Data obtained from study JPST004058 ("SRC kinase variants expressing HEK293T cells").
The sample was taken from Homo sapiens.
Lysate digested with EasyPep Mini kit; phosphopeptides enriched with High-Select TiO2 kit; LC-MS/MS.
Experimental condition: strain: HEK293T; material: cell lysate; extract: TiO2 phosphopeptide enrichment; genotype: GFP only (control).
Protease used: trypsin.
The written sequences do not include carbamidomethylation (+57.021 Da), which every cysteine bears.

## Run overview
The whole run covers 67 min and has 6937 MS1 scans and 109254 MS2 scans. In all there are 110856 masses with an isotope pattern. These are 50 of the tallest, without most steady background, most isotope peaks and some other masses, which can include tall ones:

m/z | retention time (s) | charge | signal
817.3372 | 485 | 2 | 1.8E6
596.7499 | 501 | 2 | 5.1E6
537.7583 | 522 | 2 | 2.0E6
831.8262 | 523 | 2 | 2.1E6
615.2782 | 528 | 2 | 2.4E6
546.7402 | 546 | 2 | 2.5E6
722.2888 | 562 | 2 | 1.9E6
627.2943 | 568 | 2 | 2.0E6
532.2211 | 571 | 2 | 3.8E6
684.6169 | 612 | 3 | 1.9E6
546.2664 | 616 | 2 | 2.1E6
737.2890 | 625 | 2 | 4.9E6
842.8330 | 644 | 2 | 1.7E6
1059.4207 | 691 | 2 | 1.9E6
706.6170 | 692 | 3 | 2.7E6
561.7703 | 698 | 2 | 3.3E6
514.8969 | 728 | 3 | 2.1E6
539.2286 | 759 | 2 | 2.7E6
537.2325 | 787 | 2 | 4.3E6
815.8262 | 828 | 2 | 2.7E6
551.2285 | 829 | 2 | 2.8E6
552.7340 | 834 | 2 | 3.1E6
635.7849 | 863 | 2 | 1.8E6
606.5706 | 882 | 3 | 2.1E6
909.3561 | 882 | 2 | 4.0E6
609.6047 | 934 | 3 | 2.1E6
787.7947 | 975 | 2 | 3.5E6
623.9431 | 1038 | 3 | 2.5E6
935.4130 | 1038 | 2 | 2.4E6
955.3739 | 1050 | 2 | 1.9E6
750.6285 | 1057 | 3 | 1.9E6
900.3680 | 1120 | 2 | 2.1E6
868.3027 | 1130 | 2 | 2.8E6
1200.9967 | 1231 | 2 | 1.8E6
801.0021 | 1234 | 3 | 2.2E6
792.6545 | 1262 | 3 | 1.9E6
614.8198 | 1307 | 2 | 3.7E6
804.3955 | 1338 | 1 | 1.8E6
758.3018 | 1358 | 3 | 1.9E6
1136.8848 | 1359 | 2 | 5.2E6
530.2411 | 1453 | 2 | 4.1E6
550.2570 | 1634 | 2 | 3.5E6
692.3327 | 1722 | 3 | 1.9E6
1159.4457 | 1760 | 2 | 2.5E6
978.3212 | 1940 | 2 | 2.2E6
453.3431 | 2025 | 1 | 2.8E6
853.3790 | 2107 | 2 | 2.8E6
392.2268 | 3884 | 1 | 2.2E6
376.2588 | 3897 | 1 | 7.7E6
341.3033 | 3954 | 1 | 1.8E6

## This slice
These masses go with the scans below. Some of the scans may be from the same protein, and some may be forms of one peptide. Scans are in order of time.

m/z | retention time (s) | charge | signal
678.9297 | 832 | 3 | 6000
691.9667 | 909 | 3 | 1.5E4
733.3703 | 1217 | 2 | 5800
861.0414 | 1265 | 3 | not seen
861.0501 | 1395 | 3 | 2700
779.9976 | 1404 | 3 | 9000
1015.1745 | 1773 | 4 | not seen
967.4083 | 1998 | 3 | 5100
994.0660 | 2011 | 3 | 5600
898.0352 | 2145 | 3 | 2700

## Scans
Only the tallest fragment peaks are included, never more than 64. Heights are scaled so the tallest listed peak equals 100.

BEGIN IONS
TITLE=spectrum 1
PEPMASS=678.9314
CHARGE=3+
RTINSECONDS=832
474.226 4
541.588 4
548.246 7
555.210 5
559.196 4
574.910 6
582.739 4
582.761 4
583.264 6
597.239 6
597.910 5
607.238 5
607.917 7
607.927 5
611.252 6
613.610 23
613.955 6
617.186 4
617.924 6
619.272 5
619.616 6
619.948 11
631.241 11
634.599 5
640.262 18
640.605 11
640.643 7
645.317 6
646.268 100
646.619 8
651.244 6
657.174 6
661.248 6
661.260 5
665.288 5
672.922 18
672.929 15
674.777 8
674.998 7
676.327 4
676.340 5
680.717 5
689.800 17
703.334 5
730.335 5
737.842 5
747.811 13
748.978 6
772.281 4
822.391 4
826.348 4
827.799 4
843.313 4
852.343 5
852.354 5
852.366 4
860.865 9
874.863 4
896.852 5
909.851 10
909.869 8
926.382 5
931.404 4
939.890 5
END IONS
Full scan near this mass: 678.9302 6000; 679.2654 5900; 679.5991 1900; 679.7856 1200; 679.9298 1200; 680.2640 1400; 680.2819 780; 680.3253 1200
Proposed peptide: SES[+79.9663]GTDLREHS[+79.9663]PSESEK
P(correct): 70%
Other possibilities: SES[+79.9663]GTDLREHSPS[+79.9663]ESEK, probability 5%; SESGT[+79.9663]DLREHS[+79.9663]PSESEK, probability 5%
Too few site-determining ions to place the modification firmly.
From: Transcriptional repressor NF-X1 (NFX1, Q12986), if the peptide is right
Explained peaks under the best match: prec-H3PO4+++ at 646.268 | prec-H2O+++ at 672.922 | y_11++ at 689.800 | b_11-H3PO4++ at 631.241 | y_15++ at 909.851 | y_15-H3PO4++ at 860.865 | b_6 at 657.174 | y_9++ at 555.210 | b_13++ at 772.281 | y_14++ at 826.348 | y_7 at 843.313 | y_4-H2O at 474.226 | y_6 at 676.327 | b_6-H3PO4 at 559.196 | b_14-H2O++ at 827.799

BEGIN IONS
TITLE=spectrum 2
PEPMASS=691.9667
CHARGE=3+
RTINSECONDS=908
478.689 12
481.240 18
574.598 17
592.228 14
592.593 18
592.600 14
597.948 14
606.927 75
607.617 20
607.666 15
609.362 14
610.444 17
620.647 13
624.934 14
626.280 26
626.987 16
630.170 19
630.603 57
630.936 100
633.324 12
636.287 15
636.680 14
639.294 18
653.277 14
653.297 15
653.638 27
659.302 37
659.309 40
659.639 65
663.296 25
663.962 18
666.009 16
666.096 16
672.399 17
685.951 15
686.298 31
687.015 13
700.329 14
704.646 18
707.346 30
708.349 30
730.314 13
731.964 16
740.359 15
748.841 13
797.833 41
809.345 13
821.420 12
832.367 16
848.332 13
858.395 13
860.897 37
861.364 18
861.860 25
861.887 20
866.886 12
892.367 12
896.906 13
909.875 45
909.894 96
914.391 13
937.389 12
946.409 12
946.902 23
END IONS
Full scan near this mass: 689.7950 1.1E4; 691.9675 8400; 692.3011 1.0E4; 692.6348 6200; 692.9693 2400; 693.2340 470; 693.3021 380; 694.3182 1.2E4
Proposed peptide: SPAPGAPTRS[+79.9663]PST[+79.9663]PAKS[+79.9663]PK
P(correct): 35%
Other possibilities: SPAPGAPTRS[+79.9663]PS[+79.9663]TPAKS[+79.9663]PK, probability 15%; SPAPGAPTRSPS[+79.9663]T[+79.9663]PAKS[+79.9663]PK, probability 10%; SPAPGAPT[+79.9663]RS[+79.9663]PSTPAKS[+79.9663]PK, probability 5%
Too few site-determining ions to place the modification firmly.
From: Myb-binding protein 1A (MYBBP1A, Q9BQG0), if the peptide is right
Explained peaks under the best match: y_17+++ 13C at 630.936 | y_16+++ at 606.927 | prec-H3PO4+++ 13C at 659.639 | y_17+++ at 630.603 | y_16++ at 909.875 | prec-H3PO4+++ at 659.309 | y_16-H3PO4++ at 860.897 | prec-NH3+++ at 686.298 | y_6 at 707.346 | y_15++ 13C at 861.860 | b_6 at 481.240 | y_15++ at 861.364 | b_16++ at 832.367 | prec-H2O+++ at 685.951 | y_6-H3PO4 at 609.362 | b_17-H3PO4++ at 866.886

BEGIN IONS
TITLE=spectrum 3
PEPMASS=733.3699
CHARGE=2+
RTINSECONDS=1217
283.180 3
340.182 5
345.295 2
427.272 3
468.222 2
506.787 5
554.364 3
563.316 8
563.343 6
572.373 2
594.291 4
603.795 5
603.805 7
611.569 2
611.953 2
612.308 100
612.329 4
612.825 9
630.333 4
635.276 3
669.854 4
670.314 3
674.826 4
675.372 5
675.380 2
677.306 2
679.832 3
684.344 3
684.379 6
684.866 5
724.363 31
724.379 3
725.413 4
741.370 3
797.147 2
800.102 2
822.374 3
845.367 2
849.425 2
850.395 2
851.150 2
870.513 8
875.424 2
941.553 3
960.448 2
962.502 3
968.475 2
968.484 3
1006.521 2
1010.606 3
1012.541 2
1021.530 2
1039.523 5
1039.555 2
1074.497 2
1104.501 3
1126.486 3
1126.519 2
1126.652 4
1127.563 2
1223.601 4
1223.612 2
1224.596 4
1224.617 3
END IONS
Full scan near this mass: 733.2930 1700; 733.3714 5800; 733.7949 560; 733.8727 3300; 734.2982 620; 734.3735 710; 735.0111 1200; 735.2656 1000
Proposed peptide: EIPSATQS[+79.9663]PISKK
P(correct): 95%
From: Myb-binding protein 1A (MYBBP1A, Q9BQG0)
Explained peaks: y_11++ at 612.308 | prec-H2O++ at 724.363 | y_8-H3PO4 at 870.513 | y_11-H3PO4++ at 563.316 | prec-H3PO4++ at 684.379 | y_11-NH3++ at 603.795 | y_9 at 1039.523 | y_11 13C at 1224.596 | y_11 at 1223.601 | y_5-H2O at 554.364 | y_9-H3PO4 at 941.553 | b_10 at 1104.501 | y_8 at 968.484 | y_5 at 572.373 | y_7-H2O at 849.425 | b_10-H3PO4 at 1006.521

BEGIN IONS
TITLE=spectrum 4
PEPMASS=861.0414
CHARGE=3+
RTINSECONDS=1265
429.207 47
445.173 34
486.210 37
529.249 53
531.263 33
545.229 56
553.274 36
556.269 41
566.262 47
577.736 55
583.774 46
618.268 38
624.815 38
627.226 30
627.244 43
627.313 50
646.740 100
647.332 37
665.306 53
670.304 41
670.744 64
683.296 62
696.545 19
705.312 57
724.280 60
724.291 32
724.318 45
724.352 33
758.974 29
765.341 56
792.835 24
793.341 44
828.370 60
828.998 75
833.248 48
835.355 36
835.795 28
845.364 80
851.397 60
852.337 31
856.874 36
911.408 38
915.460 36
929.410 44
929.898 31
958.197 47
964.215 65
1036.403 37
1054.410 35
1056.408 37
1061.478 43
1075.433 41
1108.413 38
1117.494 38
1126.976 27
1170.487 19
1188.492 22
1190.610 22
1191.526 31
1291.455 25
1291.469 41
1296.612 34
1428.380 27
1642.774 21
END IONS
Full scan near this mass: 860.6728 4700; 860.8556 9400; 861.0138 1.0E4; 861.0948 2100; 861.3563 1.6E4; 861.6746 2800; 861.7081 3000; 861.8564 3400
Proposed peptide: KSEDGTPAEDGTPAATGGSQPPS[+79.9663]MGR
P(correct): 90%
From: Myb-binding protein 1A (MYBBP1A, Q9BQG0)
Explained peaks: prec-H3PO4+++ at 828.370 | y_6 at 724.280 | b_15-H2O++ at 705.312 | y_11++ at 577.736 | y_5-H3PO4 at 529.249 | b_17++ at 793.341 | b_20++ at 929.410 | b_6 at 618.268 | y_7 at 852.337 | y_5 at 627.226 | b_12 at 1188.492 | b_12-H2O at 1170.487

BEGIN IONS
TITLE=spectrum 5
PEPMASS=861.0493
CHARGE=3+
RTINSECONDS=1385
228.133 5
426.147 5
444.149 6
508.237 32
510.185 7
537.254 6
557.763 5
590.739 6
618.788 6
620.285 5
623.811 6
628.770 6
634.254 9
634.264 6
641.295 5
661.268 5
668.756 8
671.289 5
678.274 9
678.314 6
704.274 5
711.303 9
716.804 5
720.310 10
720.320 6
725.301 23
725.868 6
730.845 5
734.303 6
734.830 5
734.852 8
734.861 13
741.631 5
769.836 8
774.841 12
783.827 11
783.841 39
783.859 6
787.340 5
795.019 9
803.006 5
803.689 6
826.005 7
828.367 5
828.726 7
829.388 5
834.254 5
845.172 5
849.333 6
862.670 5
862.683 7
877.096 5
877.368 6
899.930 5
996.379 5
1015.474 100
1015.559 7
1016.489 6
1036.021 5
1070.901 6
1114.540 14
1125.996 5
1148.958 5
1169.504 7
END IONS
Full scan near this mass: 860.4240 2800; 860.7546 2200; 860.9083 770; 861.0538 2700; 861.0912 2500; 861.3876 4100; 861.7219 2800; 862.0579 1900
Proposed peptide: EAAEQAERS[+79.9663]QSSIVPEEEQAANK
P(correct): 35%
Other possibilities: EAAEQAERSQS[+79.9663]SIVPEEEQAANK, probability 20%
Too few site-determining ions to place the modification firmly.
From: SWI/SNF-related matrix-associated actin-dependent regulator of chromatin subfamily E member 1 (SMARCE1, Q969G3), if the peptide is right
Explained peaks under the best match: y_9 at 1015.474 | b_14++ at 783.841 | y_9++ at 508.237 | b_13-H2O++ at 725.301 | y_10 at 1114.540 | b_14-H2O++ at 774.841 | b_11++ at 634.254 | b_7-H2O at 711.303 | b_14-H3PO4++ at 734.852 | b_12-H2O++ at 668.756 | b_11-H3PO4 at 1169.504 | b_13++ at 734.303 | b_10++ at 590.739 | b_12-H3PO4++ at 628.770 | y_10++ at 557.763

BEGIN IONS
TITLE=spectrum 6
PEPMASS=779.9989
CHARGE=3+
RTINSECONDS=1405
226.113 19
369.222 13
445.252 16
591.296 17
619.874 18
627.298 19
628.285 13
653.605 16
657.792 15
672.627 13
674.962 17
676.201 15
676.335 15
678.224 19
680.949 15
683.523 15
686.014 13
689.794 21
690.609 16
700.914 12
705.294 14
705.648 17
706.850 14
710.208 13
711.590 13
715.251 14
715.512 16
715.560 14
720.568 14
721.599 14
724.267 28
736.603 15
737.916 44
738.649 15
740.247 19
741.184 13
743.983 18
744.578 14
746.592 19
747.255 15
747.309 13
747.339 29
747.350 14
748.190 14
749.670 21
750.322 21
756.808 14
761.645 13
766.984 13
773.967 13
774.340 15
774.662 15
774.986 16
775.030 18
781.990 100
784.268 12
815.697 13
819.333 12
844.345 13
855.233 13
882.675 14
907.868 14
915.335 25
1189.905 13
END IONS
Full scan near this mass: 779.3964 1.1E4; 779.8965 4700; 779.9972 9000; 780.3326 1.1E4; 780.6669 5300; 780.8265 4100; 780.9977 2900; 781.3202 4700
Proposed peptide: RSS[+79.9663]LPLDHGS[+79.9663]PAQENPESEK
P(correct): 20%
Other possibilities: RS[+79.9663]SLPLDHGS[+79.9663]PAQENPESEK, probability 15%; RSSLPLDHGS[+79.9663]PAQENPES[+79.9663]EK, probability 15%
Too few site-determining ions to place the modification firmly.
From: DENN domain-containing protein 4C (DENND4C, Q5VZ89), if the peptide is right
Explained peaks under the best match: prec-H3PO4+++ at 747.339 | b_12++ at 689.794 | y_16++ at 907.868

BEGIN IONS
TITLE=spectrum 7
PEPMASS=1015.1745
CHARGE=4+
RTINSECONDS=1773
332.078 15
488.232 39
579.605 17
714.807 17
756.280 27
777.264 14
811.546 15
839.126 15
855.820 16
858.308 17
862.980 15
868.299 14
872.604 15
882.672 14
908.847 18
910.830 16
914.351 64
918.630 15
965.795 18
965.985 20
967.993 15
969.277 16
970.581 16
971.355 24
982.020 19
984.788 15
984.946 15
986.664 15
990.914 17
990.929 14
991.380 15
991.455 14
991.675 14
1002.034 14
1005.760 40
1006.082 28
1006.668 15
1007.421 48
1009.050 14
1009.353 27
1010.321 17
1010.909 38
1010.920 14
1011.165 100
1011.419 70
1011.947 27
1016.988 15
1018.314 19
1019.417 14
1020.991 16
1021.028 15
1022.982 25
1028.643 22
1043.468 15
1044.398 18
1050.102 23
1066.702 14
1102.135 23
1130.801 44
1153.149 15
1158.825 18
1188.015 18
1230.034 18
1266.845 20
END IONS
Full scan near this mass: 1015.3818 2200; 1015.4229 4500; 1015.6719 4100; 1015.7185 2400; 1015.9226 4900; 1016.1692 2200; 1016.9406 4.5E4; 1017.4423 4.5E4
Proposed peptide: KDDENIPMETEETHLEETTESQQNGEEGTS[+79.9663]TPEDK
P(correct): 30%
Other possibilities: KDDENIPMETEETHLEETTESQQNGEEGTST[+79.9663]PEDK, probability 30%
Too few site-determining ions to place the modification firmly.
From: SWI/SNF-related matrix-associated actin-dependent regulator of chromatin subfamily E member 1 (SMARCE1, Q969G3), if the peptide is right
Explained peaks under the best match: prec-NH3++++ 13C at 1011.165 | prec-NH3++++ 13C2 at 1011.419 | y_8 at 914.351 | b_26+++ at 1005.760 | y_4 at 488.232 | prec-NH3++++ at 1010.909 | y_6 at 756.280 | b_21++ at 1230.034

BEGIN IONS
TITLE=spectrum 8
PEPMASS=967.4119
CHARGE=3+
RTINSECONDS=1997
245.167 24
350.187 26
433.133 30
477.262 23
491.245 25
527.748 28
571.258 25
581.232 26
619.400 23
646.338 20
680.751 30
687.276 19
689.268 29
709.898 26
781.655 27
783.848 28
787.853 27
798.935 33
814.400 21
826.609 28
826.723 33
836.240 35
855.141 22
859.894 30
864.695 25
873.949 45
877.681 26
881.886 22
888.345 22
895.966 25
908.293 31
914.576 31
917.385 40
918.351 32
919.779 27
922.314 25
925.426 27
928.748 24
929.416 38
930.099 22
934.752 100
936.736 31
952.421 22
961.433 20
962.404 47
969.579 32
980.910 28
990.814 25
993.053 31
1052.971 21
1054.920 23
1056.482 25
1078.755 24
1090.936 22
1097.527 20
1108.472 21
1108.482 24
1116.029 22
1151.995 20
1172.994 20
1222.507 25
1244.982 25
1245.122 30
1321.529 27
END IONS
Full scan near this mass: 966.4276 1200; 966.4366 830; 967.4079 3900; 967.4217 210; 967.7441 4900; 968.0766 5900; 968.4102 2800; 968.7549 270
Proposed peptide: S[+79.9663]HSESAS[+79.9663]PSALSSSPNNLSPTGWSQPK
P(correct): 15%
Other possibilities: S[+79.9663]HSESASPSALSSSPNNLS[+79.9663]PTGWSQPK, probability 5%; S[+79.9663]HSESASPSALSSS[+79.9663]PNNLSPTGWSQPK, probability 5%; SHSESASPSALSSSPNNLS[+79.9663]PTGWS[+79.9663]QPK, probability 5%
Too few site-determining ions to place the modification firmly.
From: RAF proto-oncogene serine/threonine-protein kinase (RAF1, P04049), if the peptide is right
Explained peaks under the best match: prec-H3PO4+++ at 934.752 | b_14-H3PO4++ at 689.268 | b_6-H3PO4 at 581.232 | b_21-H2O++ at 1090.936

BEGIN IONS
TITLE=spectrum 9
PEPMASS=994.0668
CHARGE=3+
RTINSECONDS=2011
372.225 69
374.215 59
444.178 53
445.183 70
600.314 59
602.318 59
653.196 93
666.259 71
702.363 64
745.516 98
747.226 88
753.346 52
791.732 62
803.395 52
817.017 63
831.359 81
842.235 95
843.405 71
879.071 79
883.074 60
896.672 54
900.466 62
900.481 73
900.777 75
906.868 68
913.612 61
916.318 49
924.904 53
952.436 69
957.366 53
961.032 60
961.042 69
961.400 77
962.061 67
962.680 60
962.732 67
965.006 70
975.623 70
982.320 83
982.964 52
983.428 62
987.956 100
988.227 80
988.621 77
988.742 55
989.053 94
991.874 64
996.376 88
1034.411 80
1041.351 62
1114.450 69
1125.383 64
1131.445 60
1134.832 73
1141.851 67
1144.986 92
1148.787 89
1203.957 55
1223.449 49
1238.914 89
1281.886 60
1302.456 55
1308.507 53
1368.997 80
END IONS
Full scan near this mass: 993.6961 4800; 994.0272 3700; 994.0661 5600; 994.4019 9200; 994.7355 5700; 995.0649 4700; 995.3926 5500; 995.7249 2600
Proposed peptide: S[+79.9663]HSESAS[+79.9663]PSALSSSPNNLS[+79.9663]PTGWSQPK
P(correct): 15%
Other possibilities: S[+79.9663]HSESASPSALSSS[+79.9663]PNNLS[+79.9663]PTGWSQPK, probability 10%; SHSESAS[+79.9663]PS[+79.9663]ALSSSPNNLS[+79.9663]PTGWSQPK, probability 5%; SHSESAS[+79.9663]PSALSSS[+79.9663]PNNLS[+79.9663]PTGWSQPK, probability 5%
Too few site-determining ions to place the modification firmly.
From: RAF proto-oncogene serine/threonine-protein kinase (RAF1, P04049), if the peptide is right
Explained peaks under the best match: y_15-H2O++ at 831.359 | b_25++ at 1368.997 | prec-H3PO4+++ at 961.400 | y_3 at 372.225 | y_6 at 702.363 | b_19-H3PO4++ at 991.874 | y_8 at 900.466 | b_18++ at 957.366 | y_13++ at 753.346 | y_7 at 803.395

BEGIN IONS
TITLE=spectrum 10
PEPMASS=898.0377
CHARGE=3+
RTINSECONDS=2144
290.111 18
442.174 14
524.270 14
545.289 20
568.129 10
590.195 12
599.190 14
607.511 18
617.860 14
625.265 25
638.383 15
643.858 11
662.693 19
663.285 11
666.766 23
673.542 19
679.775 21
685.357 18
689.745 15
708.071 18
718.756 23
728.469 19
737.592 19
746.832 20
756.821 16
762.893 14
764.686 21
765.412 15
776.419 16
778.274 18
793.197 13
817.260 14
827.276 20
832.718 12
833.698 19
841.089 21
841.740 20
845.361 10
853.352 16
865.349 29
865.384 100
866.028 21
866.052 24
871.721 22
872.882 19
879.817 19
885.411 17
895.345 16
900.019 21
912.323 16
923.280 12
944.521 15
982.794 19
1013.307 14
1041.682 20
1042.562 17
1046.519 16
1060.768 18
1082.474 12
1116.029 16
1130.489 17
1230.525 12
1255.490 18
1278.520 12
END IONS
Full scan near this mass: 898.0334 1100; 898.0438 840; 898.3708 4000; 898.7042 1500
Proposed peptide: HS[+79.9663]QPS[+79.9663]PEPHS[+79.9663]PTEPPAWGSSIVK
P(correct): 30%
From: DENN domain-containing protein 4C (DENND4C, Q5VZ89), if the peptide is right
Explained peaks: prec-H3PO4+++ at 865.384 | b_10++ at 662.693 | y_16++ at 885.411 | y_20++ at 1130.489 | y_7 at 776.419 | y_9 at 944.521 | b_5-H3PO4 at 599.190 | b_13-H2O++ at 817.260 | b_7 at 923.280

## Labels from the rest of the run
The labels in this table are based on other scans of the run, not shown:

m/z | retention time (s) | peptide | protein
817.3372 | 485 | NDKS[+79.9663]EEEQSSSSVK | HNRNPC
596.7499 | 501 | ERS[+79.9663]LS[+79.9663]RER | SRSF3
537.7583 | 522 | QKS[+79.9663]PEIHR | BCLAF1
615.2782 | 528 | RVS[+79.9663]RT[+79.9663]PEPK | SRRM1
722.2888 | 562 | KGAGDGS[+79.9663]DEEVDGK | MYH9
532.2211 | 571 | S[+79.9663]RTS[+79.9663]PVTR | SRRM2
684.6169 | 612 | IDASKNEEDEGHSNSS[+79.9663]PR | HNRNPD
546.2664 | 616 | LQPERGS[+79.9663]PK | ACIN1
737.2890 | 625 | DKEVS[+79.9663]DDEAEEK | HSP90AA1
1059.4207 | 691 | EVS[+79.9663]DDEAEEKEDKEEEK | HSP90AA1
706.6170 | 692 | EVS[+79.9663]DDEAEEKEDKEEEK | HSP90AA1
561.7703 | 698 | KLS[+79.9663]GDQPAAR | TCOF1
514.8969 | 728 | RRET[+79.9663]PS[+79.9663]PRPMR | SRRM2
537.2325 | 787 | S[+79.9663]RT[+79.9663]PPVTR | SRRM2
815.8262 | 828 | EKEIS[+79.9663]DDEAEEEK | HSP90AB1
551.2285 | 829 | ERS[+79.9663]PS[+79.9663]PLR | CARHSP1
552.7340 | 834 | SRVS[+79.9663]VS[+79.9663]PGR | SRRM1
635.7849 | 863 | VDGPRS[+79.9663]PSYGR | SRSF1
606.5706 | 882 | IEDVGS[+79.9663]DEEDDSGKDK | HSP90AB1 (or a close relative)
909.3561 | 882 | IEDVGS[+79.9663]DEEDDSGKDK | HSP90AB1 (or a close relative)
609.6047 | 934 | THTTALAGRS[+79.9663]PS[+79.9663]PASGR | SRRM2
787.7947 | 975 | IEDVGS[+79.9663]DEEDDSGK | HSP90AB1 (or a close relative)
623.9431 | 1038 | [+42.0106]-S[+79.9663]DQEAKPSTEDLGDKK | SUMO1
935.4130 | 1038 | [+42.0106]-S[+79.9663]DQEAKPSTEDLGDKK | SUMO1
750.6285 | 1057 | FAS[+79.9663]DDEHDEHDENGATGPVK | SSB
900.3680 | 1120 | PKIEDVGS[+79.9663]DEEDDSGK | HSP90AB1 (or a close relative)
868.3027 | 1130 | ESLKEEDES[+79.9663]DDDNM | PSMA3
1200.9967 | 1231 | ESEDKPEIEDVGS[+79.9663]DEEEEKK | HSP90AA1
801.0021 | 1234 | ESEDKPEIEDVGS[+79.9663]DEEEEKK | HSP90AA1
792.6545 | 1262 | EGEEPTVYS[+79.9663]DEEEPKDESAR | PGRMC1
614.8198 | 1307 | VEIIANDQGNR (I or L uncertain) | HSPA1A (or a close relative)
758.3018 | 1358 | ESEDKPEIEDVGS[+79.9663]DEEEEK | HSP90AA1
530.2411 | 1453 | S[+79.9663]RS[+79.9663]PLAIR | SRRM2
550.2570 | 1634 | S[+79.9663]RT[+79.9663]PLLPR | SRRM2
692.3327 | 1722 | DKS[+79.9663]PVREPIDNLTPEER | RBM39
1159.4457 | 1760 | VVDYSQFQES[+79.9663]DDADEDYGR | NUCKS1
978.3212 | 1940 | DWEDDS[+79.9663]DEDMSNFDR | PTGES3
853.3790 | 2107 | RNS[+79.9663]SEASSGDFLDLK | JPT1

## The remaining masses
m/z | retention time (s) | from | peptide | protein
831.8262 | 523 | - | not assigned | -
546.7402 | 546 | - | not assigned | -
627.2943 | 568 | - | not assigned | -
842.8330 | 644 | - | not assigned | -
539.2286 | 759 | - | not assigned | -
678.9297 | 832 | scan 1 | SES[+79.9663]GTDLREHS[+79.9663]PSESEK (uncertain) | NFX1, if the peptide is right
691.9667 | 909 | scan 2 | SPAPGAPTRS[+79.9663]PST[+79.9663]PAKS[+79.9663]PK (only a guess) | MYBBP1A, if the peptide is right
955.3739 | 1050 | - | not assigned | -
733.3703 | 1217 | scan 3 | EIPSATQS[+79.9663]PISKK | MYBBP1A
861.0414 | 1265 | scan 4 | KSEDGTPAEDGTPAATGGSQPPS[+79.9663]MGR | MYBBP1A
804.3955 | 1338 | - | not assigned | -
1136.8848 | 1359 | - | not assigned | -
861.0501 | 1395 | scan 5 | EAAEQAERS[+79.9663]QSSIVPEEEQAANK (only a guess) | SMARCE1, if the peptide is right
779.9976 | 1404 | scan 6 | RSS[+79.9663]LPLDHGS[+79.9663]PAQENPESEK (only a guess) | DENND4C, if the peptide is right
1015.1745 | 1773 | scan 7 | KDDENIPMETEETHLEETTESQQNGEEGTS[+79.9663]TPEDK (only a guess) | SMARCE1, if the peptide is right
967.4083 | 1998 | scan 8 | S[+79.9663]HSESAS[+79.9663]PSALSSSPNNLSPTGWSQPK (only a guess) | RAF1, if the peptide is right
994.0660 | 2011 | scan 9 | S[+79.9663]HSESAS[+79.9663]PSALSSSPNNLS[+79.9663]PTGWSQPK (only a guess) | RAF1, if the peptide is right
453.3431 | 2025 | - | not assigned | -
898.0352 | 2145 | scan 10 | HS[+79.9663]QPS[+79.9663]PEPHS[+79.9663]PTEPPAWGSSIVK (only a guess) | DENND4C, if the peptide is right
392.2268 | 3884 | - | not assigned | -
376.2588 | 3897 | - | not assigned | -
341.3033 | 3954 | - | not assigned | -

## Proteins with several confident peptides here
- Scans 3 and 4: 2 peptides of Myb-binding protein 1A (MYBBP1A, Q9BQG0). These scans cover residues 1156-1168 and 1185-1210 of its 1328 residues. Scan 2 may belong here too.